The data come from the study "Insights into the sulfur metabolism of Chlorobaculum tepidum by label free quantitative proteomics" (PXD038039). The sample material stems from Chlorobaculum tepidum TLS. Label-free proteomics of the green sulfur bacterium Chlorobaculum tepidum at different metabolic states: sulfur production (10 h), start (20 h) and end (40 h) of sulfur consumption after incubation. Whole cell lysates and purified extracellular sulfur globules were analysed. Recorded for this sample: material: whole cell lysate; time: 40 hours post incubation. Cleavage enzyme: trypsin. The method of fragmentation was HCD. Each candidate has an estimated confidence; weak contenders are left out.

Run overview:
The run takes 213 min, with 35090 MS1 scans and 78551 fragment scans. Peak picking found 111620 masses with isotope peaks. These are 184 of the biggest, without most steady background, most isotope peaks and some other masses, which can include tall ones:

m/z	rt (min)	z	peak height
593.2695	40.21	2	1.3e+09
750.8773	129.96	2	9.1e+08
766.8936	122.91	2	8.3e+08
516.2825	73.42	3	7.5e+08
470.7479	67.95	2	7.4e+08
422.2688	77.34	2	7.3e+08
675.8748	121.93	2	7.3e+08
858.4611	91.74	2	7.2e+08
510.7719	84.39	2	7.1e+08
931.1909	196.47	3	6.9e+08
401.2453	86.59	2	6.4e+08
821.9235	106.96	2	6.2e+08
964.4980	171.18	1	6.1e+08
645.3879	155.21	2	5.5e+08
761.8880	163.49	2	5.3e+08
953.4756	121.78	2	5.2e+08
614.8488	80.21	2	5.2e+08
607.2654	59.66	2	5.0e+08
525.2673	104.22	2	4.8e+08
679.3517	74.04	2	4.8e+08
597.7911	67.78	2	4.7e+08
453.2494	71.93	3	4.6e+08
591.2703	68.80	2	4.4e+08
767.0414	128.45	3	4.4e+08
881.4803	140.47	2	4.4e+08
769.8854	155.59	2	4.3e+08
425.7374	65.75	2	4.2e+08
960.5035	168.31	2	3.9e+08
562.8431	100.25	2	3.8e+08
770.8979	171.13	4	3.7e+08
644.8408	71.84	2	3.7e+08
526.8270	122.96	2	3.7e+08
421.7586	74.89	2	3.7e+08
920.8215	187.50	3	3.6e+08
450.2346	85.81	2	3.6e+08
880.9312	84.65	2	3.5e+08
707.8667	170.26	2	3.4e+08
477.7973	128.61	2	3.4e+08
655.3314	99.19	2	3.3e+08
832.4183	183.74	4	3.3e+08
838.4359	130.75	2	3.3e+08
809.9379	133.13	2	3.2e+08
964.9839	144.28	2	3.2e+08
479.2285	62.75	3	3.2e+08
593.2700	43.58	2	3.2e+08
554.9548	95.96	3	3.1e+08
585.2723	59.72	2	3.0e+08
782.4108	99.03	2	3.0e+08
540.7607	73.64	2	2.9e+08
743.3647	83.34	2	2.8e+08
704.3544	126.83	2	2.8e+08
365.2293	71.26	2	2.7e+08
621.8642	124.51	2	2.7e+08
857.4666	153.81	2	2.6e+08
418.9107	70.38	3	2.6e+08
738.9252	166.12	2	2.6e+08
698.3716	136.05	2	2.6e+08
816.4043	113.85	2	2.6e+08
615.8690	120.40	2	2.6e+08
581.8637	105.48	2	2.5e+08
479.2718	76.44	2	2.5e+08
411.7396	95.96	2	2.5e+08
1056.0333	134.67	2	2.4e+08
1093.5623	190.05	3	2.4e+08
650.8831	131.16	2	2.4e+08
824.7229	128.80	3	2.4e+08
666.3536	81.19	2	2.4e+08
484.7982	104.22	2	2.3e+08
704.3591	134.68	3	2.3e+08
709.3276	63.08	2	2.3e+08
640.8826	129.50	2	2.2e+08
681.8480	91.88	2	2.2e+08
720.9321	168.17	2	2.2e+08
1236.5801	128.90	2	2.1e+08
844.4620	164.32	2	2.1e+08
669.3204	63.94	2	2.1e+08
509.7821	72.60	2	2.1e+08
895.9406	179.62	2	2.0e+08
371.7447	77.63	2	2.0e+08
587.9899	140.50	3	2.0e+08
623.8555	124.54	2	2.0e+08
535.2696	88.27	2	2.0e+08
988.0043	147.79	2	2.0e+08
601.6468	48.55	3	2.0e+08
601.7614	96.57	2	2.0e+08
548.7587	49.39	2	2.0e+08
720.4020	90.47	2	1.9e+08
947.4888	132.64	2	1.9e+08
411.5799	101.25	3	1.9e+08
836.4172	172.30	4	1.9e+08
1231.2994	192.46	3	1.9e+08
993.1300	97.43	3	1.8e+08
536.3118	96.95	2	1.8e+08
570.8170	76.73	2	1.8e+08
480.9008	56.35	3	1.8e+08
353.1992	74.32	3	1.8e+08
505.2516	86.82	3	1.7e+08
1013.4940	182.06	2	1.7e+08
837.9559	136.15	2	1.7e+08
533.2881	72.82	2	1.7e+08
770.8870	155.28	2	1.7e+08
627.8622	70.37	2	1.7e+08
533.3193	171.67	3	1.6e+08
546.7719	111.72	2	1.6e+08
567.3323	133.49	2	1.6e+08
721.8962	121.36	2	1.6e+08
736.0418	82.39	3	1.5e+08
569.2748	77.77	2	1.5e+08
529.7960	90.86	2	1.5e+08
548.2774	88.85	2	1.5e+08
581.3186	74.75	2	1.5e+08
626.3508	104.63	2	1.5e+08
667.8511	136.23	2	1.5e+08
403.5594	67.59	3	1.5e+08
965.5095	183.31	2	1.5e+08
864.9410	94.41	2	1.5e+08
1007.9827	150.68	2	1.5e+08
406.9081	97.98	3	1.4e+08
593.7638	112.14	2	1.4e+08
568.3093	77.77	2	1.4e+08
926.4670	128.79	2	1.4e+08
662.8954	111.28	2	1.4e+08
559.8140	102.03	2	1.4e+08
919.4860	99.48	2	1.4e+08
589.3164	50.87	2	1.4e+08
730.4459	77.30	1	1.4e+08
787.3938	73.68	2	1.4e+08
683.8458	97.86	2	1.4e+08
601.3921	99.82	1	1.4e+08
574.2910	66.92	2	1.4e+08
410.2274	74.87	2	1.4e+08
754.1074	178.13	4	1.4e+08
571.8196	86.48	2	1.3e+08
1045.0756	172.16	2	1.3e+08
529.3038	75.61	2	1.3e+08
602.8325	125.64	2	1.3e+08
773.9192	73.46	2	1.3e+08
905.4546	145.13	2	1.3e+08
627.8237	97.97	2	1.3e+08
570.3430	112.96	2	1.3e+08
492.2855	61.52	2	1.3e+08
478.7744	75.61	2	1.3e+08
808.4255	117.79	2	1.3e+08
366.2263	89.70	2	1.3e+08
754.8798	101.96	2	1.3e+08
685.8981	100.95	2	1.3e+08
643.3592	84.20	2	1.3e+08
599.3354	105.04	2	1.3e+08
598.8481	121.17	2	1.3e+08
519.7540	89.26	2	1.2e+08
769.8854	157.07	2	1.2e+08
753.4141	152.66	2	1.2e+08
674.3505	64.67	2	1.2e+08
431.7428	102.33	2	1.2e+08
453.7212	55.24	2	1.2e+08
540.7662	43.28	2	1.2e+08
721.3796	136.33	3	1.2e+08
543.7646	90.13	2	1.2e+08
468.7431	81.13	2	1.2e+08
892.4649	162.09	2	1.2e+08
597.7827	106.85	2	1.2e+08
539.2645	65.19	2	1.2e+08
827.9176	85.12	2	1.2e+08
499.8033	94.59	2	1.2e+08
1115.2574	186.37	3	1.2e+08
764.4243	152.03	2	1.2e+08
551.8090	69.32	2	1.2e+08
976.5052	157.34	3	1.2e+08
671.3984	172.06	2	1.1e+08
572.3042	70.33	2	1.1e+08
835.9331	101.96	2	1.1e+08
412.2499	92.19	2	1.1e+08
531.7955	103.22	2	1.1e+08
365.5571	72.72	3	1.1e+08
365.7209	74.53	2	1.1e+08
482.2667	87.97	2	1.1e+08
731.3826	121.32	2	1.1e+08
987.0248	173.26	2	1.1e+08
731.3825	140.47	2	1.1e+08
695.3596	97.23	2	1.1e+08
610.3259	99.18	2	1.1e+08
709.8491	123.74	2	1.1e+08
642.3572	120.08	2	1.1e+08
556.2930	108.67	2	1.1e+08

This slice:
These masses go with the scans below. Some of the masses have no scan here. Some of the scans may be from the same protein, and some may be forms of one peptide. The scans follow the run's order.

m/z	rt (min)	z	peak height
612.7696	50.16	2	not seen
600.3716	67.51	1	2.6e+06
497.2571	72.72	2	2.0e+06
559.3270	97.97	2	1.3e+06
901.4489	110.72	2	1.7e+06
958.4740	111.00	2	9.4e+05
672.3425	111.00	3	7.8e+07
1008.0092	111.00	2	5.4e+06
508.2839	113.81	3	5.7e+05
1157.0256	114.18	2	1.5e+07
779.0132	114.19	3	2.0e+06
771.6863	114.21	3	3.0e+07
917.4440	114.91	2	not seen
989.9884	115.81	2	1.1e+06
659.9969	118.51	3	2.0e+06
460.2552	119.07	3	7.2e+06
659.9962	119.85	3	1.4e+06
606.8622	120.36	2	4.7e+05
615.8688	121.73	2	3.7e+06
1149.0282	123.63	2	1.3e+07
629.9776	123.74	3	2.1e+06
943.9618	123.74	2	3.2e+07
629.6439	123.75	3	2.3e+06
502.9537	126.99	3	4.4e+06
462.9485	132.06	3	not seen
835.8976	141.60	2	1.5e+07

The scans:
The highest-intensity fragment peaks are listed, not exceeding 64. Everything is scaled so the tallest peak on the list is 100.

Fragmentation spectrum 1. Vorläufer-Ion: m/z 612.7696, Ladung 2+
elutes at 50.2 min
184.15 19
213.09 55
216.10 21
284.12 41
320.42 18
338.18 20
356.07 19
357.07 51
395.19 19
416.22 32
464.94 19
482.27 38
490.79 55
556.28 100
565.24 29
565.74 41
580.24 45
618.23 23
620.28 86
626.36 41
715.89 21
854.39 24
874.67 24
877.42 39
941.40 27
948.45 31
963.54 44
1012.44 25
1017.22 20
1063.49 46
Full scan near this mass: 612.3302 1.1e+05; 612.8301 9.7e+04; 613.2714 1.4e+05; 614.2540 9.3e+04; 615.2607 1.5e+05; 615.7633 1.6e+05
Interpreted peaks: 213.09 [b(2)+], 284.12 [b(3)+], 556.28 [y(6)-CH4SO+], 620.28 [y(6)+], 854.39 [y(8)+], 877.42 [y(9)-CH4SO+], 941.40 [y(9)+], 948.45 [y(10)-CH4SO+], 1012.44 [y(10)+], 1063.49 [y(11)-CH4SO+]
Top candidate: PDASSFPSGGM(ox)R (likely, 75%); none of these (unlikely, 25%)
Source protein: Glutamine synthetase (glnA, Q8KCK4), if the peptide is right

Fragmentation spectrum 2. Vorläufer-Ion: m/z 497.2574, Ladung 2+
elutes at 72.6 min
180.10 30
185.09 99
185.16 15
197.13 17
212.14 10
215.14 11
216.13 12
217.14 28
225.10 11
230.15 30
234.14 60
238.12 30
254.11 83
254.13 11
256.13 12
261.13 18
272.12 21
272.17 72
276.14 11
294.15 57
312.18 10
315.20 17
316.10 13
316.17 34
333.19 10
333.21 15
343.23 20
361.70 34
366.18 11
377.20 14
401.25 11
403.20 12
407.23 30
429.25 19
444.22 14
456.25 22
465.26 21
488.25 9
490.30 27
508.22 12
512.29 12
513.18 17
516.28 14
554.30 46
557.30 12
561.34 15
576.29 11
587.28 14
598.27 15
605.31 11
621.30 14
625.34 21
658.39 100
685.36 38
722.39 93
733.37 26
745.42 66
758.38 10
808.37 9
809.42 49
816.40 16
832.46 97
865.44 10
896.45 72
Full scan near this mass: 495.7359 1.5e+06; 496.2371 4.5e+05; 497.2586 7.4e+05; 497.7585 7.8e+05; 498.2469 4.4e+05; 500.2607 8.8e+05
Interpreted peaks: 185.09 [b(2)+], 230.15 [y(2)-CH4SO+], 238.12 [internal SPA-H2O], 254.11 [b(3)-H2O+], 256.13 [internal SPA], 272.12 [b(3)+], 276.14 [y(2)-H2O+], 294.15 [y(2)+], 316.17 [internal PAF], 343.23 [y(3)-CH4SO+], 361.70 [y(6)++], 403.20 [internal SPAF], 407.23 [y(3)+], 429.25 [internal PAFL], 465.26 [parent-CH4SO++], 488.25 [parent-H2O++], 490.30 [y(4)-CH4SO+], 554.30 [y(4)+], 561.34 [y(5)-CH4SO+], 576.29 [internal PAFLM(ox)], 587.28 [b(6)+], 625.34 [y(5)+], 658.39 [y(6)-CH4SO+], 722.39 [y(6)+], 745.42 [y(7)-CH4SO+], 809.42 [y(7)+], 832.46 [y(8)-CH4SO+], 896.45 [y(8)+]
Top candidate: PSSPAFLM(ox)K (confident, 99%)
Source protein: Glutamine synthetase (glnA, Q8KCK4)

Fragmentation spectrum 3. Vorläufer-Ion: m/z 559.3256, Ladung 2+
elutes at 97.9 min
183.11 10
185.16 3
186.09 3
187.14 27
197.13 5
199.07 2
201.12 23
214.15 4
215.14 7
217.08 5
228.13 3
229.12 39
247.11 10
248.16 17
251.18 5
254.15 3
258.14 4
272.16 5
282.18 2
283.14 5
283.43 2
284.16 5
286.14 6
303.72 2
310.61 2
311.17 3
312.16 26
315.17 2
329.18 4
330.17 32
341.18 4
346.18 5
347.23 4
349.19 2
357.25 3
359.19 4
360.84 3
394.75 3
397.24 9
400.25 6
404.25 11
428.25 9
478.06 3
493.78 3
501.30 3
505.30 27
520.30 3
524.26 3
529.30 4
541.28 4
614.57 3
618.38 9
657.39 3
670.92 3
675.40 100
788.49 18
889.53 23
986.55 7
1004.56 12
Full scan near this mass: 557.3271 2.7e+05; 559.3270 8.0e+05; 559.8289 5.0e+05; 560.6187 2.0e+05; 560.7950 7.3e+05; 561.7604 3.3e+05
Interpreted peaks: 187.14 [internal TI-CO], 197.13 [internal TI-H2O], 199.07 [internal DT-H2O], 201.12 [a(2)+], 215.14 [internal TI], 217.08 [internal DT], 229.12 [b(2)+], 248.16 [y(2)+], 254.15 [internal TIG-H2O], 258.14 [internal TGV], 272.16 [internal TIG], 312.16 [b(3)-H2O+], 329.18 [internal GITG], 330.17 [b(3)+], 347.23 [y(3)+], 359.19 [internal TGVT], 394.75 [y(8)++], 404.25 [y(4)+], 493.78 [y(10)-H2O++], 505.30 [y(5)+], 618.38 [y(6)+], 657.39 [y(7)-H2O+], 675.40 [y(7)+], 788.49 [y(8)+], 889.53 [y(9)+], 986.55 [y(10)-H2O+], 1004.56 [y(10)+]
Top candidate: LDTIGITGVTK (confident, 99%)
Source protein: Glutamine synthetase (glnA, Q8KCK4)

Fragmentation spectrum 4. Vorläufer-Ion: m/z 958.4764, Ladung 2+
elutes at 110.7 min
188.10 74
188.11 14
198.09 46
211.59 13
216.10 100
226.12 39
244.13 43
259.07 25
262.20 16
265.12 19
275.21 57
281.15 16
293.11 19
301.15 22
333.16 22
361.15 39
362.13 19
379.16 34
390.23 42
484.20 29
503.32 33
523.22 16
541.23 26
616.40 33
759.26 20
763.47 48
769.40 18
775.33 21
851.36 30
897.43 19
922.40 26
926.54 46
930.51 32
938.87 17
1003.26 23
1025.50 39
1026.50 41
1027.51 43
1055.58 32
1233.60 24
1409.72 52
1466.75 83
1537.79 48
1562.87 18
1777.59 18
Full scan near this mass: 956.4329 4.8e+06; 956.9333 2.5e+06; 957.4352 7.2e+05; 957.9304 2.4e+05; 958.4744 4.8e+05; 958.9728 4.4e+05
Interpreted peaks: 188.10 [a(2)+], 198.09 [b(2)-H2O+], 216.10 [b(2)+], 226.12 [internal AGP], 244.13 [internal DK], 265.12 [internal TY], 275.21 [y(2)+], 293.11 [internal EY], 361.15 [b(3)-H2O+], 362.13 [b(3)-NH3+], 379.16 [b(3)+], 390.23 [y(3)+], 484.20 [internal PEQE], 503.32 [y(4)+], 616.40 [y(5)+], 763.47 [y(6)+], 769.40 [y(13)++], 926.54 [y(7)+], 1055.58 [y(8)+], 1409.72 [y(11)+], 1466.75 [y(12)+], 1537.79 [y(13)+]
Top candidate: NTYAGPEQEYFLIDKK (confident, 99%)
Source protein: Glutamine synthetase (glnA, Q8KCK4)

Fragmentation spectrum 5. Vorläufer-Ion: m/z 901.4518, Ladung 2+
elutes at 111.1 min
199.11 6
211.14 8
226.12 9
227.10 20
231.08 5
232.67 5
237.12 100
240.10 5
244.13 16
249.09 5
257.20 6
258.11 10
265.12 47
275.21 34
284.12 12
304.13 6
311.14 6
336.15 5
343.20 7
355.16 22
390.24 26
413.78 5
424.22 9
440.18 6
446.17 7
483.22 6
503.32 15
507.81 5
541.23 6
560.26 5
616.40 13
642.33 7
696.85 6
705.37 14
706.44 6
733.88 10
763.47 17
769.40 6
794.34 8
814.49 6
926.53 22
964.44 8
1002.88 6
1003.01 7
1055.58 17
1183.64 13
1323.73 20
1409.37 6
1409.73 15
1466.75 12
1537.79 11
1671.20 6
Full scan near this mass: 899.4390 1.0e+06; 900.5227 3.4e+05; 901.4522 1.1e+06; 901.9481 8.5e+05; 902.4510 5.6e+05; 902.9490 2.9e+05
Relative to scan 4, the neutral mass is about 114.05 Da lighter. The peaks in common include scan 4's y(5)+, y(6)+, y(7)+, y(8)+, y(11)+, y(12)+, y(13)+ and y(13)++. Moved by the same mass: that scan's b(3)+ to 265.12 (b(2)+ here).
Interpreted peaks: 199.11 [internal PE-CO], 226.12 [internal AGP], 227.10 [internal PE], 237.12 [a(2)+], 240.10 [internal EQ-H2O], 244.13 [internal DK], 257.20 [y(2)-H2O+], 258.11 [internal EQ], 265.12 [b(2)+], 275.21 [y(2)+], 284.12 [internal GPE], 311.14 [internal YF], 336.15 [b(3)+], 355.16 [internal PEQ], 390.24 [y(3)+], 424.22 [internal YFL], 440.18 [internal EYF], 503.32 [y(4)+], 616.40 [y(5)+], 696.85 [y(11)-NH3++], 705.37 [y(11)++], 733.88 [y(12)++], 763.47 [y(6)+], 769.40 [y(13)++], 794.34 [internal PEQEYF], 926.53 [y(7)+], 1055.58 [y(8)+], 1183.64 [y(9)+], 1409.73 [y(11)+], 1466.75 [y(12)+], 1537.79 [y(13)+]
Top candidate: TYAGPEQEYFLIDKK (confident, 99%)
Source protein: Glutamine synthetase (glnA, Q8KCK4)

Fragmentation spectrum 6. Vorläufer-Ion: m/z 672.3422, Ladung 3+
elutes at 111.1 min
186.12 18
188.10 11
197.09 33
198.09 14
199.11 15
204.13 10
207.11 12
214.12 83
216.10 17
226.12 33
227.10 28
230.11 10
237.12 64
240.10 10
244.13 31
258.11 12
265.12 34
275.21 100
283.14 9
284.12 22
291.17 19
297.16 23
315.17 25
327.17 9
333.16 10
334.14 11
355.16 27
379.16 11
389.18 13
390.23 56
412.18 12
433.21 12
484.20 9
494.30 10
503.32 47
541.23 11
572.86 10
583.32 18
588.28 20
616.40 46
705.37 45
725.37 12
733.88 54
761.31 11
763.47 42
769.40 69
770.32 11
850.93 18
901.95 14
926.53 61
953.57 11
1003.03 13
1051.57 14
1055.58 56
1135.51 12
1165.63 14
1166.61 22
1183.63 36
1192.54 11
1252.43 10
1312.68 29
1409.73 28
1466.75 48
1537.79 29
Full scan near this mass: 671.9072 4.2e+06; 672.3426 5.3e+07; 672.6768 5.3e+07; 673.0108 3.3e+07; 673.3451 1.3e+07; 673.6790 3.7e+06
Against scan 4, the neutral mass is about 99.07 Da heavier. The two peak together, so the shorter may have broken off the longer in the ion source. Shared peaks include scan 4's y(5)+, y(6)+, y(7)+, y(8)+, y(11)+, y(12)+, y(13)+ and y(13)++. Shifted by that mass: that scan's b(2)+ to 315.17 (b(3)+ here).
Interpreted peaks: 186.12 [a(2)+], 188.10 [internal NT-CO], 197.09 [b(2)-NH3+], 198.09 [internal NT-H2O], 199.11 [internal PE-CO], 214.12 [b(2)+], 216.10 [internal NT], 226.12 [internal AGP], 227.10 [internal PE], 230.11 [internal EQ-CO], 237.12 [internal TY-CO], 240.10 [internal EQ-H2O], 244.13 [internal DK], 258.11 [internal EQ], 265.12 [internal TY], 275.21 [y(2)+], 284.12 [internal GPE], 297.16 [b(3)-H2O+], 315.17 [b(3)+], 355.16 [internal PEQ], 379.16 [internal NTY], 389.18 [internal YAGP], 390.23 [y(3)+], 412.18 [internal GPEQ], 484.20 [internal PEQE], 503.32 [y(4)+], 583.32 [y(9)-H2O++], 588.28 [b(6)-H2O+], 616.40 [y(5)+], 705.37 [y(11)++], 725.37 [y(12)-NH3++], 733.88 [y(12)++], 763.47 [y(6)+], 769.40 [y(13)++], 850.93 [y(14)++], 926.53 [y(7)+], 1055.58 [y(8)+], 1165.63 [y(9)-H2O+], 1166.61 [y(9)-NH3+], 1183.63 [y(9)+], 1312.68 [y(10)+], 1409.73 [y(11)+], 1466.75 [y(12)+], 1537.79 [y(13)+]
Top candidate: VNTYAGPEQEYFLIDKK (confident, 99%)
Source protein: Glutamine synthetase (glnA, Q8KCK4)

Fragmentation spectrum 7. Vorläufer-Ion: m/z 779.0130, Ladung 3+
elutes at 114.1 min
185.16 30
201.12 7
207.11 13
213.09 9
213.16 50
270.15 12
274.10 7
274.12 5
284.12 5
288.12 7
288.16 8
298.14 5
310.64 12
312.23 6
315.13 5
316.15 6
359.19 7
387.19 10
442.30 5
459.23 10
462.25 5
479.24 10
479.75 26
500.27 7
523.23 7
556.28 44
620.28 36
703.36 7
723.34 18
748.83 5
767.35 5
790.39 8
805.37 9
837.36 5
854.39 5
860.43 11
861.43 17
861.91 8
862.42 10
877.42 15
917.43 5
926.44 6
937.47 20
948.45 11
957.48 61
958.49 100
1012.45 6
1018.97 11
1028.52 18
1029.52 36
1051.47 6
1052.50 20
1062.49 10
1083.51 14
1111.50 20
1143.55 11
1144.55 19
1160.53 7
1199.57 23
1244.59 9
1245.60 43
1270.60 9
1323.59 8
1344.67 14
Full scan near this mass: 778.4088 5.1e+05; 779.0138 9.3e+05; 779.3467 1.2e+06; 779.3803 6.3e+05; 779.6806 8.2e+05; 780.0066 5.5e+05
Interpreted peaks: 207.11 [a(2)+], 274.12 [b(3)-H2O+], 310.64 [y(6)++], 459.23 [y(5)-CH4SO+], 523.23 [y(5)+], 556.28 [y(6)-CH4SO+], 620.28 [y(6)+], 703.36 [y(7)-CH4SO+], 767.35 [y(7)+], 790.39 [y(8)-CH4SO+], 805.37 [y(16)-CH4SO++], 837.36 [y(16)++], 854.39 [y(8)+], 877.42 [y(9)-CH4SO+], 948.45 [y(10)-CH4SO+], 1012.45 [y(10)+], 1083.51 [a(10)+], 1111.50 [b(10)+], 1160.53 [y(12)-CH4SO+], 1323.59 [b(12)+]
Top candidate: FSGEQLIQGEPDASSFPSGGM(ox)R plus a sodium ion in place of a proton (+21.982 Da), site not determined (possible, 40%); none of these (possible, 60%)
Source protein: Glutamine synthetase (glnA, Q8KCK4), if the peptide is right

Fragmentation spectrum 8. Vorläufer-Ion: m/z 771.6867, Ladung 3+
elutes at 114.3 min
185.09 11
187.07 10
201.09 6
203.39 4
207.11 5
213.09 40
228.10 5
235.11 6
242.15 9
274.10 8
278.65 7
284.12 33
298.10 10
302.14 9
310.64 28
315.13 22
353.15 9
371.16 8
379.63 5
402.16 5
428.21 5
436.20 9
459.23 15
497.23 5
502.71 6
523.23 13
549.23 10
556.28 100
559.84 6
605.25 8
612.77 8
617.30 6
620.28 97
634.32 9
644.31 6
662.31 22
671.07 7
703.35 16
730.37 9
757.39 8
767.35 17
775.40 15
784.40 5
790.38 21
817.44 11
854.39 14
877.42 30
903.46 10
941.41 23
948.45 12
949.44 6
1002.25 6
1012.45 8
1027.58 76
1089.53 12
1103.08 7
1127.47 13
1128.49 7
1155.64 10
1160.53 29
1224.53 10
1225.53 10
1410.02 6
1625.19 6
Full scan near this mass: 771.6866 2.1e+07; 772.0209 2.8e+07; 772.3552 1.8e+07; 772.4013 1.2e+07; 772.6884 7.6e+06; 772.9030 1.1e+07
Interpreted peaks: 207.11 [a(2)+], 235.11 [b(2)+], 274.10 [internal SGE], 278.65 [y(6)-CH4SO++], 284.12 [internal GEP], 310.64 [y(6)++], 315.13 [internal GEQ], 371.16 [internal PDAS], 402.16 [internal SGEQ], 428.21 [internal GEQL], 436.20 [y(4)+], 459.23 [y(5)-CH4SO+], 523.23 [y(5)+], 549.23 [b(5)+], 556.28 [y(6)-CH4SO+], 605.25 [internal PDASSF], 612.77 [y(12)++], 620.28 [y(6)+], 634.32 [a(6)+], 644.31 [b(6)-H2O+], 662.31 [b(6)+], 703.35 [y(7)-CH4SO+], 757.39 [b(7)-H2O+], 767.35 [y(7)+], 775.40 [b(7)+], 790.38 [y(8)-CH4SO+], 854.39 [y(8)+], 877.42 [y(9)-CH4SO+], 903.46 [b(8)+], 941.41 [y(9)+], 948.45 [y(10)-CH4SO+], 1012.45 [y(10)+], 1089.53 [b(10)+], 1127.47 [y(11)+], 1160.53 [y(12)-CH4SO+], 1224.53 [y(12)+], 1225.53 [y(12)+ isotope]
Top candidate: FSGEQLIQGEPDASSFPSGGM(ox)R (confident, 99%)
Source protein: Glutamine synthetase (glnA, Q8KCK4)

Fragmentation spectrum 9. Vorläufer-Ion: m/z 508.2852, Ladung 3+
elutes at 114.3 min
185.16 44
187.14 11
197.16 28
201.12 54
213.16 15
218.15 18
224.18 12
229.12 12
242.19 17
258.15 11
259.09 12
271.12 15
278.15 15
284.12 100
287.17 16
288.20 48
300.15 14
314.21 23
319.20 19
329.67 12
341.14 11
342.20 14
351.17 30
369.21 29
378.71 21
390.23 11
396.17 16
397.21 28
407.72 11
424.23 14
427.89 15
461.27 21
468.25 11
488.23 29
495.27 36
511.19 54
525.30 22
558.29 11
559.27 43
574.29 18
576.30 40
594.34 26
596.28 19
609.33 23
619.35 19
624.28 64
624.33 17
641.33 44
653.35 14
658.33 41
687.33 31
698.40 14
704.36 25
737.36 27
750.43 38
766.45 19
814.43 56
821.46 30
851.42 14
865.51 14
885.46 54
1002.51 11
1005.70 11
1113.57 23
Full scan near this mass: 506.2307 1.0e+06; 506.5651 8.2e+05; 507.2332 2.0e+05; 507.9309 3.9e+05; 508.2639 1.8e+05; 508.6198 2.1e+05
Interpreted peaks: 224.18 [b(2)-H2O+], 242.19 [b(2)+], 284.12 [internal PAD], 287.17 [y(3)-CH4SO+], 300.15 [internal ADI], 329.67 [y(6)++], 351.17 [y(3)+], 397.21 [internal LPAD], 407.72 [y(8)++], 424.23 [y(4)-CH4SO+], 427.89 [y(13)+++], 468.25 [internal PADIA], 488.23 [y(4)+], 495.27 [y(5)-CH4SO+], 525.30 [b(5)+], 559.27 [y(5)+], 594.34 [y(6)-CH4SO+], 609.33 [y(13)-CH4SO++], 641.33 [y(13)++], 658.33 [y(6)+], 750.43 [y(8)-CH4SO+], 766.45 [b(8)+], 814.43 [y(8)+], 821.46 [y(9)-CH4SO+], 865.51 [b(9)+], 885.46 [y(9)+], 1113.57 [y(11)+]
Top candidate: KLPADIAGVVAHGM(ox)K (confident, 99%)
Source protein: Glutamine synthetase (glnA, Q8KCK4)

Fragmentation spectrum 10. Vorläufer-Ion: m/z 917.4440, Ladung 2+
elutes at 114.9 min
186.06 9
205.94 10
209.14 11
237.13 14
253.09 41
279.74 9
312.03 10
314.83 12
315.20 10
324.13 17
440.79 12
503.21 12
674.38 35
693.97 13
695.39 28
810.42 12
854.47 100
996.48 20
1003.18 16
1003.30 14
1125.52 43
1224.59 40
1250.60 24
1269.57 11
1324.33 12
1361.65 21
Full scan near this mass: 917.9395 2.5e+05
Interpreted peaks: 253.09 [b(2)+], 324.13 [b(3)+], 674.38 [y(6)+], 1250.60 [y(11)+]
Top candidate: HDAFLTTQMDGTVIER (probable, 90%)
Source protein: Glutamine synthetase (glnA, Q8KCK4)

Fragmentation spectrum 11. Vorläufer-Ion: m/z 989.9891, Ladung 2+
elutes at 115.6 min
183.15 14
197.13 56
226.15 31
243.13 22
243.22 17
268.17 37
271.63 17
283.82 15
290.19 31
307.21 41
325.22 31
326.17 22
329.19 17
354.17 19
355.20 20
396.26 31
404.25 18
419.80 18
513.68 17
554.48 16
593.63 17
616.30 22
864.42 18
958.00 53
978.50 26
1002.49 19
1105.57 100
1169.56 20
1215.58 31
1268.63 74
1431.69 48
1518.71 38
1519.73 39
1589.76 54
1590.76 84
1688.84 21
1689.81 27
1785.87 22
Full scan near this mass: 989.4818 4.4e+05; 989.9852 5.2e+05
Interpreted peaks: 226.15 [b(2)+], 307.21 [b(3)-H2O+], 325.22 [b(3)+], 329.19 [y(3)-CH4SO+], 396.26 [b(4)+], 616.30 [y(6)-CH4SO+], 864.42 [y(8)-CH4SO+], 1105.57 [y(11)-CH4SO+], 1169.56 [y(11)+], 1268.63 [y(12)-CH4SO+], 1431.69 [y(13)-CH4SO+], 1518.71 [y(14)-CH4SO+], 1519.73 [y(14)-CH4SO+ isotope], 1589.76 [y(15)-CH4SO+], 1590.76 [y(15)-CH4SO+ isotope], 1688.84 [y(16)-CH4SO+], 1785.87 [b(17)-H2O+]
Top candidate: KPVASYYGALTFGTEAM(ox)R at M+1 (possible, 45%); none of these (possible, 55%)
Source protein: Glutamine synthetase (glnA, Q8KCK4), if the peptide is right

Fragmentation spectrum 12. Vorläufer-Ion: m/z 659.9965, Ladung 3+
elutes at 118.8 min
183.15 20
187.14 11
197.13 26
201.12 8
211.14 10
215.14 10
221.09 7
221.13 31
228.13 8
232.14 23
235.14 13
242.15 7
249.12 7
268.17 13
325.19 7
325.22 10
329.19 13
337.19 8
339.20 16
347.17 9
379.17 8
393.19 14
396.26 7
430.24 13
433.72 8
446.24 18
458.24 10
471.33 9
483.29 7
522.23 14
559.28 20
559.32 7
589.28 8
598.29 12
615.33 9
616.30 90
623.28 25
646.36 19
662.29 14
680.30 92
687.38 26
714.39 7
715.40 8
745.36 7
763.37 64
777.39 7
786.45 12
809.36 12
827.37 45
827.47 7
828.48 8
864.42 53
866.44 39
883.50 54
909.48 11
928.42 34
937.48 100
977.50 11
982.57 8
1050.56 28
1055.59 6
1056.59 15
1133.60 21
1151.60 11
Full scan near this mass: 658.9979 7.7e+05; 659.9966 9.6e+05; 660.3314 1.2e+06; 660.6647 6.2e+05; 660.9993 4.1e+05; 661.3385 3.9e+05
Interpreted peaks: 187.14 [internal LT-CO], 197.13 [internal PV], 215.14 [internal LT], 221.09 [internal YG], 221.13 [internal TF-CO], 242.15 [b(5)++], 249.12 [internal TF], 268.17 [internal PVA], 325.22 [b(3)+], 329.19 [y(3)-CH4SO+], 393.19 [y(3)+], 396.26 [b(4)+], 433.72 [b(8)++], 458.24 [y(4)-CH4SO+], 483.29 [b(5)+], 522.23 [y(4)+], 559.28 [y(5)-CH4SO+], 616.30 [y(6)-CH4SO+], 623.28 [y(5)+], 646.36 [b(6)+], 662.29 [y(6)-H2O+], 680.30 [y(6)+], 763.37 [y(7)-CH4SO+], 809.36 [y(7)-H2O+], 827.37 [y(7)+], 864.42 [y(8)-CH4SO+], 866.44 [b(8)+], 909.48 [a(9)+], 928.42 [y(8)+], 937.48 [b(9)+], 977.50 [y(9)-CH4SO+], 1050.56 [b(10)+], 1133.60 [b(11)-H2O+], 1151.60 [b(11)+]
Top candidate: KPVASYYGALTFGTEAM(ox)R (confident, 99%)
Source protein: Glutamine synthetase (glnA, Q8KCK4)

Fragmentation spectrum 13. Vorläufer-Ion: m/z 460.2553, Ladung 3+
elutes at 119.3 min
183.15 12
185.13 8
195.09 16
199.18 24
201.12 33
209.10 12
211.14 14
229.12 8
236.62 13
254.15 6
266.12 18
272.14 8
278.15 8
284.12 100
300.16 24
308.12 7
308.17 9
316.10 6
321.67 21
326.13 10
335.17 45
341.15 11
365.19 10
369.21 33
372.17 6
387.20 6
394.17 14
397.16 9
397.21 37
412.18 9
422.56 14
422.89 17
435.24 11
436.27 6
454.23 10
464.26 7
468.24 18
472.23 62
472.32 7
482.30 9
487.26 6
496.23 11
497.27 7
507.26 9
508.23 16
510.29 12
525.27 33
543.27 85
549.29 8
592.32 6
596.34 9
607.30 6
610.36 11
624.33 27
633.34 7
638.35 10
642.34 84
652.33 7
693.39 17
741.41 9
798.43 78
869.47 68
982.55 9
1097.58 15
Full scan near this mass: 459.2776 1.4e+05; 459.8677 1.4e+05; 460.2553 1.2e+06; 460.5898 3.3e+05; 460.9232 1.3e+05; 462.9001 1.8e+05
Interpreted peaks: 183.15 [a(2)+], 185.13 [internal IA], 195.09 [internal HG], 201.12 [internal DI-CO], 209.10 [internal AH], 211.14 [b(2)+], 229.12 [internal DI], 236.62 [y(4)++], 266.12 [internal AHG], 272.14 [y(5)++], 278.15 [y(2)+], 284.12 [internal PAD], 300.16 [internal ADI], 308.17 [internal VAH], 321.67 [y(6)++], 326.13 [internal HGM], 335.17 [y(3)+], 365.19 [internal VAHG], 369.21 [a(4)+], 397.16 [internal AHGM], 397.21 [b(4)+], 422.56 [y(13)+++], 422.89 [y(13)+++ isotope], 435.24 [y(9)++], 454.23 [y(4)-H2O+], 468.24 [internal PADIA], 472.23 [y(4)+], 482.30 [a(5)+], 510.29 [b(5)+], 525.27 [internal PADIAG], 543.27 [y(5)+], 549.29 [y(11)++], 610.36 [a(7)+], 624.33 [y(13)-H2O++], 633.34 [y(13)++], 638.35 [b(7)+], 642.34 [y(6)+], 741.41 [y(7)+], 798.43 [y(8)+], 869.47 [y(9)+], 982.55 [y(10)+], 1097.58 [y(11)+]
Top candidate: LPADIAGVVAHGMK (confident, 99%)
Source protein: Glutamine synthetase (glnA, Q8KCK4)

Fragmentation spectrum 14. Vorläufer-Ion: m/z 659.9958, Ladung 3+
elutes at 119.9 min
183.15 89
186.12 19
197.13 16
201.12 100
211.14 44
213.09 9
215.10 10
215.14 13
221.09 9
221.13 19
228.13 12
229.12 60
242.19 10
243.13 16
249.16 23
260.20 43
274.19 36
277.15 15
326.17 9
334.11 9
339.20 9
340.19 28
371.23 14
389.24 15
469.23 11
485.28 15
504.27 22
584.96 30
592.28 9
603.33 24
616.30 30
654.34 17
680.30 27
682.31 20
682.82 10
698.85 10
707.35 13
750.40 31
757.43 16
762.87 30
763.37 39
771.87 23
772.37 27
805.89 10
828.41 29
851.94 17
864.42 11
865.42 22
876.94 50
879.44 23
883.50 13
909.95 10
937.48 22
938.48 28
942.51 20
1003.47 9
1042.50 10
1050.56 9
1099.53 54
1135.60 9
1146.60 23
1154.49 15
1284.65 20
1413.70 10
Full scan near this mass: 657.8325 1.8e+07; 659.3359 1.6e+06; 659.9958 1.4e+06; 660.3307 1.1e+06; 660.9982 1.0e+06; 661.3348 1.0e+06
The same precursor as scan 12. The peaks in common include that scan's b(9)+, b(10)+ and y(6)+.
Interpreted peaks: 616.30 [y(6)-CH4SO+], 680.30 [y(6)+], 763.37 [y(7)-CH4SO+], 864.42 [y(8)-CH4SO+], 937.48 [b(9)+], 1050.56 [b(10)+]
Top candidate: KPVASYYGALTFGTEAM(ox)R (possible, 60%); none of these (possible, 40%)
Source protein: Glutamine synthetase (glnA, Q8KCK4), if the peptide is right

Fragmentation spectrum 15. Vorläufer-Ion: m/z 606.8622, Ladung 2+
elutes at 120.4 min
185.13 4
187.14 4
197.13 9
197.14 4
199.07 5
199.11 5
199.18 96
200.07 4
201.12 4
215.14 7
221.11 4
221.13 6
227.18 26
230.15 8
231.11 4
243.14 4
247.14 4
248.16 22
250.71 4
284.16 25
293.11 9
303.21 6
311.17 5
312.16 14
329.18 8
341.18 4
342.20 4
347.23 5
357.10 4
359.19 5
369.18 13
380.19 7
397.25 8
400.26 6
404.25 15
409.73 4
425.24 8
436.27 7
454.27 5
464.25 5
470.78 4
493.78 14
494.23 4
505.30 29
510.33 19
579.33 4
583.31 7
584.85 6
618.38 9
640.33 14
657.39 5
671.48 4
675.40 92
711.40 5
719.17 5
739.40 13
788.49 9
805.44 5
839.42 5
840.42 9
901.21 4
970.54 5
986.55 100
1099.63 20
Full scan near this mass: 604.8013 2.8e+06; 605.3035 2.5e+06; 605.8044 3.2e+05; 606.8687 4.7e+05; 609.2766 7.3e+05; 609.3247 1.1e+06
Compared with scan 3, this peptide measures about 95.07 Da heavier. The peaks in common include scan 3's y(2)+, y(3)+, y(4)+, y(5)+, y(6)+, y(7)+ and y(8)+. Shifted by that mass: that scan's b(3)+ to 425.24 (b(4)+ here), y(10)+ to 1099.63 (y(11)+ here).
Interpreted peaks: 187.14 [internal IT-CO], 197.13 [internal T(-h2o)I], 199.07 [internal DT(-h2o)], 199.18 [a(2)+], 201.12 [internal VT], 215.14 [internal IT], 227.18 [b(2)+], 230.15 [y(2)-H2O+], 248.16 [y(2)+], 312.16 [internal LDT(-h2o)], 329.18 [internal GITG], 342.20 [b(3)+], 347.23 [y(3)+], 359.19 [internal TGVT], 369.18 [internal DT(-h2o)IG], 397.25 [a(4)+], 404.25 [y(4)+], 425.24 [b(4)+], 436.27 [y(9)++], 493.78 [y(10)++], 505.30 [y(5)+], 618.38 [y(6)+], 657.39 [y(7)-H2O+], 675.40 [y(7)+], 788.49 [y(8)+], 986.55 [y(10)+], 1099.63 [y(11)+]
Top candidate: LLDT(-h2o)IGITGVTK (probable, 85%); none of these (unlikely, 15%)
Source protein: Glutamine synthetase (glnA, Q8KCK4)

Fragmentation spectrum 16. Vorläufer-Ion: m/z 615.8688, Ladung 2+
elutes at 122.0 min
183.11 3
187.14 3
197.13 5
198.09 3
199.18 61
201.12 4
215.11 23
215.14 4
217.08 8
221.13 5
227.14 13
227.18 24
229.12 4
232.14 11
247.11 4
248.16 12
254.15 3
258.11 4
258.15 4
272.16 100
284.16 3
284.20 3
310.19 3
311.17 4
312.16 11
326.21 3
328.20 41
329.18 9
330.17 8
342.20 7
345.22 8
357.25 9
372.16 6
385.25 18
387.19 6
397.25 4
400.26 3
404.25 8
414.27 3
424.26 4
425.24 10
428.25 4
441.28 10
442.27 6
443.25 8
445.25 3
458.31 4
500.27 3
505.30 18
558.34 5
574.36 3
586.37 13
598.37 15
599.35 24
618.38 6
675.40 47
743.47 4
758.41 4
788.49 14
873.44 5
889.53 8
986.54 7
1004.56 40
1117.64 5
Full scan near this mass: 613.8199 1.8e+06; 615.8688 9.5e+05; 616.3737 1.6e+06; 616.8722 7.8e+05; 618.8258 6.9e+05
Against scan 15, the neutral mass is about 18.01 Da heavier. The peaks in common include that scan's b(2)+, b(3)+, y(2)+, y(4)+, y(5)+, y(6)+, y(7)+ and y(8)+. Moved by the same mass: that scan's b(4)+ to 443.25, y(10)+ to 1004.56, y(11)+ to 1117.64.
Interpreted peaks: 199.18 [a(2)+], 227.18 [b(2)+], 248.16 [y(2)+], 254.15 [internal TIG-H2O], 258.15 [internal TGV], 272.16 [internal TIG], 284.20 [internal IGI], 312.16 [internal LDT-H2O], 329.18 [internal GITG], 330.17 [internal LDT], 342.20 [b(3)+], 385.25 [internal TIGI], 387.19 [internal DTIG], 404.25 [y(4)+], 425.24 [b(4)-H2O+], 443.25 [b(4)+], 505.30 [y(5)+], 618.38 [y(6)+], 675.40 [y(7)+], 788.49 [y(8)+], 889.53 [y(9)+], 1004.56 [y(10)+], 1117.64 [y(11)+]
Top candidate: LLDTIGITGVTK (confident, 99%)
Source protein: Glutamine synthetase (glnA, Q8KCK4)

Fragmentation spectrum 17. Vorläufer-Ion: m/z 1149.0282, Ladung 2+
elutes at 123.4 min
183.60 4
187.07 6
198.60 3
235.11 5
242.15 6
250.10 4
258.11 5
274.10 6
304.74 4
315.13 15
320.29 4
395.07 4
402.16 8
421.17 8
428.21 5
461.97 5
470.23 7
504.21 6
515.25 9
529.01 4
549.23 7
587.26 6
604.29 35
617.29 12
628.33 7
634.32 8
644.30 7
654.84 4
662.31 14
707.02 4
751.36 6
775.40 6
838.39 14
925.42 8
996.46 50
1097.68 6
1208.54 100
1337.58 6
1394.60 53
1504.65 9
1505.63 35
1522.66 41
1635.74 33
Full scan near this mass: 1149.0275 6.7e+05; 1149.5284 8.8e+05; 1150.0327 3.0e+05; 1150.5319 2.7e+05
Relative to scan 8, the neutral mass is about 16.00 Da lighter. Shared peaks include scan 8's b(2)+, b(5)+, b(6)+ and b(7)+. Moved by the same mass: scan 8's y(6)+ to 604.29, y(7)+ to 751.36, y(8)+ to 838.39, y(9)+ to 925.42, y(10)+ to 996.46.
Interpreted peaks: 187.07 [internal GE], 235.11 [b(2)+], 242.15 [internal QL], 258.11 [internal EQ], 274.10 [internal SGE], 315.13 [internal GEQ], 402.16 [internal SGEQ], 421.17 [b(4)+], 428.21 [internal GEQL], 549.23 [b(5)+], 587.26 [y(6)-NH3+], 604.29 [y(6)+], 634.32 [a(6)+], 644.30 [b(6)-H2O+], 662.31 [b(6)+], 751.36 [y(7)+], 775.40 [b(7)+], 838.39 [y(8)+], 925.42 [y(9)+], 996.46 [y(10)+], 1208.54 [y(12)+], 1337.58 [y(13)+], 1394.60 [y(14)+], 1504.65 [y(15)-H2O+], 1505.63 [y(15)-NH3+], 1522.66 [y(15)+], 1635.74 [y(16)+]
Top candidate: FSGEQLIQGEPDASSFPSGGMR (confident, 99%)
Source protein: Glutamine synthetase (glnA, Q8KCK4)

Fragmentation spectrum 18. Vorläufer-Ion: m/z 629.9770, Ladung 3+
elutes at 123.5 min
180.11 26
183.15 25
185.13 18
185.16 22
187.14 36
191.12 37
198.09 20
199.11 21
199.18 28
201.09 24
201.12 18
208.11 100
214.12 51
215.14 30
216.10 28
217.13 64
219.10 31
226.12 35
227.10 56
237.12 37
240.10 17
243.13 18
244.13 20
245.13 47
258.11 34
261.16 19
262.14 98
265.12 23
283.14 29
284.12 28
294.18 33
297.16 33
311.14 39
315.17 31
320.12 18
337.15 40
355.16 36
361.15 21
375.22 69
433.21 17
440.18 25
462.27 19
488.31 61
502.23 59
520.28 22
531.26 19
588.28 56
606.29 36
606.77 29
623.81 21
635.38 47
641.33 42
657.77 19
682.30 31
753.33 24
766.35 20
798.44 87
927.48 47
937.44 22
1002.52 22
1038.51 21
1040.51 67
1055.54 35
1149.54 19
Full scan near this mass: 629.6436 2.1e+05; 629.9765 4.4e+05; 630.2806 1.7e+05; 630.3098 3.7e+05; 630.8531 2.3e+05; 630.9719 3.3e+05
Interpreted peaks: 214.12 [b(2)+], 226.12 [internal AGP], 244.13 [y(2)-H2O+], 262.14 [y(2)+], 284.12 [internal GPE], 297.16 [b(3)-H2O+], 315.17 [b(3)+], 337.15 [internal PEQ-H2O], 355.16 [internal PEQ], 375.22 [y(3)+], 440.18 [internal EYF], 488.31 [y(4)+], 531.26 [b(5)-H2O+], 588.28 [b(6)-H2O+], 606.29 [b(6)+], 635.38 [y(5)+], 641.33 [y(10)++], 798.44 [y(6)+], 927.48 [y(7)+], 1038.51 [y(8)-NH3+], 1055.54 [y(8)+]
Top candidate: VNTYAGPEQEYFLIDK at M+1 (confident, 99%)
Source protein: Glutamine synthetase (glnA, Q8KCK4)

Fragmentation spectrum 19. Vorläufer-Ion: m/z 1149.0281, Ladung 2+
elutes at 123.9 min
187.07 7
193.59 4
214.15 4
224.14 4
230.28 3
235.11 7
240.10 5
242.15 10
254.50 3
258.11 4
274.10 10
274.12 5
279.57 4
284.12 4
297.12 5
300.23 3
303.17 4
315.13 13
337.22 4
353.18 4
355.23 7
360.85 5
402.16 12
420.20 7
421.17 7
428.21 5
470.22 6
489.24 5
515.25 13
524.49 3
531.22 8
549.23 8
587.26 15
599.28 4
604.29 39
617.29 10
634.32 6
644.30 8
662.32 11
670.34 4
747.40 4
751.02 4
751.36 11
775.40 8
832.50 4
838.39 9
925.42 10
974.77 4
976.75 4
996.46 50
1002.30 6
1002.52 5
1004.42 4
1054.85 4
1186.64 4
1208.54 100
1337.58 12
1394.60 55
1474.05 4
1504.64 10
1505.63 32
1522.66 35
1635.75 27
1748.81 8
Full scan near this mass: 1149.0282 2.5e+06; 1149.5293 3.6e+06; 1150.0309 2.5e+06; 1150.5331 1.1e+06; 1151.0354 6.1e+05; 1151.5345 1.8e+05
Same precursor as scan 17. Shared peaks include that scan's y(8)+, y(9)+, y(10)+, y(12)+, y(13)+, y(14)+, y(15)+ and y(16)+.
Interpreted peaks: 187.07 [internal GE], 214.15 [internal QL-CO], 235.11 [b(2)+], 240.10 [internal EQ-H2O], 242.15 [internal QL], 258.11 [internal EQ], 274.10 [internal SGE], 274.12 [b(3)-H2O+], 284.12 [internal GEP], 297.12 [internal GEQ-H2O], 315.13 [internal GEQ], 355.23 [internal QLI], 402.16 [internal SGEQ], 420.20 [y(4)+], 421.17 [b(4)+], 428.21 [internal GEQL], 531.22 [b(5)-H2O+], 549.23 [b(5)+], 587.26 [y(6)-NH3+], 604.29 [y(6)+], 634.32 [a(6)+], 644.30 [b(6)-H2O+], 662.32 [b(6)+], 747.40 [a(7)+], 751.36 [y(7)+], 775.40 [b(7)+], 838.39 [y(8)+], 925.42 [y(9)+], 996.46 [y(10)+], 1208.54 [y(12)+], 1337.58 [y(13)+], 1394.60 [y(14)+], 1504.64 [y(15)-H2O+], 1505.63 [y(15)-NH3+], 1522.66 [y(15)+], 1635.75 [y(16)+], 1748.81 [y(17)+]
Top candidate: FSGEQLIQGEPDASSFPSGGMR (confident, 99%)
Source protein: Glutamine synthetase (glnA, Q8KCK4)

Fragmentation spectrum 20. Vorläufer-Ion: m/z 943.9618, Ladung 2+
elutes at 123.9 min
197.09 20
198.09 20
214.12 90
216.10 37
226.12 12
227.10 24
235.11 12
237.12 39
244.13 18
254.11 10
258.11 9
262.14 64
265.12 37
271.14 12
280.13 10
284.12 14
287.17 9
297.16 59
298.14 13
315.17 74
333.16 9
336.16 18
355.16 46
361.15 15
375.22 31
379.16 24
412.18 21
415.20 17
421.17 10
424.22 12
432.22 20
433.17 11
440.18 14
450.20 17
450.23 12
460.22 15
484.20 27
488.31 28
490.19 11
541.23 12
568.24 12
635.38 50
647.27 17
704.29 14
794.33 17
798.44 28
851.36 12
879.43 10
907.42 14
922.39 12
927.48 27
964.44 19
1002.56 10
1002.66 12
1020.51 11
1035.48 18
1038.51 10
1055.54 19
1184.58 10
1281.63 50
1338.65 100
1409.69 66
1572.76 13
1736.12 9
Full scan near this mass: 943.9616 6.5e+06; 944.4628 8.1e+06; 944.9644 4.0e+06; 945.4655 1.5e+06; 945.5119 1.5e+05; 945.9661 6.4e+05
Compared with scan 6, this peptide measures about 128.10 Da lighter. The peaks in common include that scan's b(2)+ and b(3)+. Moved by the same mass: that scan's y(3)+ to 262.14 (y(2)+ here), y(4)+ to 375.22 (y(3)+ here), y(5)+ to 488.31 (y(4)+ here), y(6)+ to 635.38 (y(5)+ here), y(7)+ to 798.44 (y(6)+ here).
Interpreted peaks: 197.09 [b(2)-NH3+], 198.09 [internal NT-H2O], 214.12 [b(2)+], 216.10 [internal NT], 226.12 [internal AGP], 227.10 [internal PE], 235.11 [internal YA], 237.12 [internal TY-CO], 244.13 [y(2)-H2O+], 258.11 [internal EQ], 262.14 [y(2)+], 265.12 [internal TY], 284.12 [internal GPE], 287.17 [a(3)+], 297.16 [b(3)-H2O+], 298.14 [b(3)-NH3+], 315.17 [b(3)+], 336.16 [internal TYA], 355.16 [internal PEQ], 361.15 [internal NTY-H2O], 375.22 [y(3)+], 379.16 [internal NTY], 412.18 [internal GPEQ], 421.17 [internal QEY], 424.22 [internal YFL], 440.18 [internal EYF], 450.20 [internal NTYA], 460.22 [b(4)-H2O+], 484.20 [internal PEQE], 488.31 [y(4)+], 568.24 [internal QEYF], 635.38 [y(5)+], 647.27 [internal PEQEY], 798.44 [y(6)+], 927.48 [y(7)+], 1038.51 [y(8)-NH3+], 1055.54 [y(8)+], 1184.58 [y(9)+], 1281.63 [y(10)+], 1338.65 [y(11)+], 1409.69 [y(12)+], 1572.76 [y(13)+]
Top candidate: VNTYAGPEQEYFLIDK (confident, 99%)
Source protein: Glutamine synthetase (glnA, Q8KCK4)

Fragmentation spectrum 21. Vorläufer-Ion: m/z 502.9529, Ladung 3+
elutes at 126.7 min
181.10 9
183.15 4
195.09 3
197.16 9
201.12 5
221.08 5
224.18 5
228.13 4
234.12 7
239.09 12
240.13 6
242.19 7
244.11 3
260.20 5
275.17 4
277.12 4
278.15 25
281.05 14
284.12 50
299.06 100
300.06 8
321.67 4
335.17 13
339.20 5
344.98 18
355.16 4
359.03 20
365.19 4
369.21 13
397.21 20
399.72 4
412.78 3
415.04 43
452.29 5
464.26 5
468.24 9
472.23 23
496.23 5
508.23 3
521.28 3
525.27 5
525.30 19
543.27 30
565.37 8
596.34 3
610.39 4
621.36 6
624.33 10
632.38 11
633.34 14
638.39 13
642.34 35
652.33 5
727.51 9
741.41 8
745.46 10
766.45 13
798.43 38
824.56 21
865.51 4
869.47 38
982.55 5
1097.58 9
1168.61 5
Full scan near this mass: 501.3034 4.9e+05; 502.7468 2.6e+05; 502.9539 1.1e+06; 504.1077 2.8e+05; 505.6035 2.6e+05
Relative to scan 9, this peptide measures about 16.00 Da lighter. The peaks in common include that scan's b(2)+, b(5)+, b(8)+ and b(9)+. Shifted by that mass, divided by the ion's charge: that scan's y(3)+ to 335.17, y(4)+ to 472.23, y(5)+ to 543.27, y(6)+ to 642.34, y(6)++ to 321.67.
Interpreted peaks: 195.09 [internal HG], 224.18 [b(2)-H2O+], 228.13 [internal AGV], 242.19 [b(2)+], 278.15 [y(2)+], 284.12 [internal PAD], 321.67 [y(6)++], 335.17 [y(3)+], 365.19 [internal VAHG], 397.21 [internal LPAD], 399.72 [y(8)++], 468.24 [internal PADIA], 472.23 [y(4)+], 525.27 [internal PADIAG], 525.30 [b(5)+], 543.27 [y(5)+], 610.39 [a(6)+], 621.36 [b(6)-NH3+], 624.33 [y(13)-H2O++], 633.34 [y(13)++], 638.39 [b(6)+], 642.34 [y(6)+], 741.41 [y(7)+], 766.45 [b(8)+], 798.43 [y(8)+], 865.51 [b(9)+], 869.47 [y(9)+], 982.55 [y(10)+], 1097.58 [y(11)+], 1168.61 [y(12)+]
Top candidate: KLPADIAGVVAHGMK (confident, 99%)
Source protein: Glutamine synthetase (glnA, Q8KCK4)

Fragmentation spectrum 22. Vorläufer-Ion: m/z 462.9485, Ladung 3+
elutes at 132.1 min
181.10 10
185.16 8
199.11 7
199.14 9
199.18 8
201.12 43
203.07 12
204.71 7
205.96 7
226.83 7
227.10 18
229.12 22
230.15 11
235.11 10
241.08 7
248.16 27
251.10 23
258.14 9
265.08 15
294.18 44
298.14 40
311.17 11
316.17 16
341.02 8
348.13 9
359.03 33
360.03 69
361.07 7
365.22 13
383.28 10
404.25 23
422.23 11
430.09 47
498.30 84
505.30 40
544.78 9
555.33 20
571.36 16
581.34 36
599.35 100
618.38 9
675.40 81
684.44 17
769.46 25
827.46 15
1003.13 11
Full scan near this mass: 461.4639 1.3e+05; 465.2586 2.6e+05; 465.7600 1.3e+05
Relative to scan 16, this peptide measures about 156.10 Da heavier. Shared peaks include scan 16's y(2)+, y(4)+, y(5)+, y(6)+ and y(7)+. Shifted by that mass: scan 16's b(2)+ to 383.28 (b(3)+ here), b(3)+ to 498.30 (b(4)+ here), b(4)+ to 599.35 (b(5)+ here).
Interpreted peaks: 201.12 [internal VT], 229.12 [internal LD], 230.15 [y(2)-H2O+], 248.16 [y(2)+], 258.14 [internal TGV], 383.28 [b(3)+], 404.25 [y(4)+], 498.30 [b(4)+], 505.30 [y(5)+], 571.36 [a(5)+], 581.34 [b(5)-H2O+], 599.35 [b(5)+], 618.38 [y(6)+], 675.40 [y(7)+], 769.46 [b(7)+]
Top candidate: RLLDTIGITGVTK (confident, 99%)
Source protein: Glutamine synthetase (glnA, Q8KCK4)

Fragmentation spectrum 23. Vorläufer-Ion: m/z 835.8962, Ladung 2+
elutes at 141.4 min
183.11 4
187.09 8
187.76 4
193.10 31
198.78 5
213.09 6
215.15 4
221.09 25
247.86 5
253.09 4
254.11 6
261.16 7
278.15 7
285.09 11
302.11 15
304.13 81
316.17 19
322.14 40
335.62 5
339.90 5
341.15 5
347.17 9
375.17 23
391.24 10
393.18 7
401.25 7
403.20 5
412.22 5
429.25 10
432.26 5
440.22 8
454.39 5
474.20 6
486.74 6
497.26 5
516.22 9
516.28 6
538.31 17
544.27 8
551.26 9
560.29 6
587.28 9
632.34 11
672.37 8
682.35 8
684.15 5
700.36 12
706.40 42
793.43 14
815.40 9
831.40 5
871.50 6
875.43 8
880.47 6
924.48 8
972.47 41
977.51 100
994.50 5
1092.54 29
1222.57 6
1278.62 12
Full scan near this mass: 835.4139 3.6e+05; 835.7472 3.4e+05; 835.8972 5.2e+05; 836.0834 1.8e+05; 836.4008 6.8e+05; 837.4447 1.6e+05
Interpreted peaks: 193.10 [a(2)+], 213.09 [internal DP], 221.09 [b(2)+], 261.16 [internal FL], 278.15 [y(2)+], 302.11 [internal WD], 304.13 [b(3)-H2O+], 316.17 [internal PAF], 322.14 [b(3)+], 375.17 [b(4)-H2O+], 391.24 [y(3)+], 393.18 [b(4)+], 403.20 [internal SPAF], 429.25 [internal PAFL], 440.22 [internal PSSPA], 474.20 [internal TAWD], 538.31 [y(4)+], 560.29 [internal PAFLM], 587.28 [internal PSSPAF], 706.40 [y(6)+], 793.43 [y(7)+], 880.47 [y(8)+], 977.51 [y(9)+], 1092.54 [y(10)+], 1278.62 [y(11)+]
Top candidate: GYTAWDPSSPAFLMK (confident, 99%)
Source protein: Glutamine synthetase (glnA, Q8KCK4)

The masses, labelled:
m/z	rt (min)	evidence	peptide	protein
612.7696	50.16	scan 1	PDASSFPSGGM(ox)R (uncertain)	glnA, if the peptide is right
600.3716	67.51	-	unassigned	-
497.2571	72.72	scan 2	PSSPAFLM(ox)K	glnA
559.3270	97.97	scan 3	LDTIGITGVTK	glnA
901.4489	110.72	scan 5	TYAGPEQEYFLIDKK	glnA
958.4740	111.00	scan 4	NTYAGPEQEYFLIDKK	glnA
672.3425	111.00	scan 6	VNTYAGPEQEYFLIDKK	glnA
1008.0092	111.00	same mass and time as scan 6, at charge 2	VNTYAGPEQEYFLIDKK	glnA
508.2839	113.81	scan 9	KLPADIAGVVAHGM(ox)K	glnA
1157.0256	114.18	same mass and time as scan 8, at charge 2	FSGEQLIQGEPDASSFPSGGM(ox)R	glnA
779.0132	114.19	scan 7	FSGEQLIQGEPDASSFPSGGM(ox)R plus a sodium ion in place of a proton (+21.982 Da), site not determined (only a guess)	glnA, if the peptide is right
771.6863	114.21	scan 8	FSGEQLIQGEPDASSFPSGGM(ox)R	glnA
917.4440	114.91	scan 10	HDAFLTTQMDGTVIER	glnA
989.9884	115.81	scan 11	KPVASYYGALTFGTEAM(ox)R at M+1 (only a guess)	glnA, if the peptide is right
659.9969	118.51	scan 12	KPVASYYGALTFGTEAM(ox)R	glnA
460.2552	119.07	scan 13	LPADIAGVVAHGMK	glnA
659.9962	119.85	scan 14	KPVASYYGALTFGTEAM(ox)R (uncertain)	glnA, if the peptide is right
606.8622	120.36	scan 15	LLDT(-h2o)IGITGVTK	glnA
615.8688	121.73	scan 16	LLDTIGITGVTK	glnA
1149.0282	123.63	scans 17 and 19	FSGEQLIQGEPDASSFPSGGMR	glnA
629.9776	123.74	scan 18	VNTYAGPEQEYFLIDK at M+1	glnA
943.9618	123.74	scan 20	VNTYAGPEQEYFLIDK	glnA
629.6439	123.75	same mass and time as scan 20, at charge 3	VNTYAGPEQEYFLIDK	glnA
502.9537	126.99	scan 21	KLPADIAGVVAHGMK	glnA
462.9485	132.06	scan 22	RLLDTIGITGVTK	glnA
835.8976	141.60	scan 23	GYTAWDPSSPAFLMK	glnA

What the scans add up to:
- Scans 2, 3, 4, 5, 6, 8, 9, 10, 12, 13, 15, 16, 17, 18, 19, 20, 21, 22 and 23: 14 peptides of Glutamine synthetase (glnA, Q8KCK4). These scans cover residues 7-24, 44-58, 84-121, 128-142 and 182-211 of its 714 residues. Scans 1, 7, 11 and 14 may belong here too.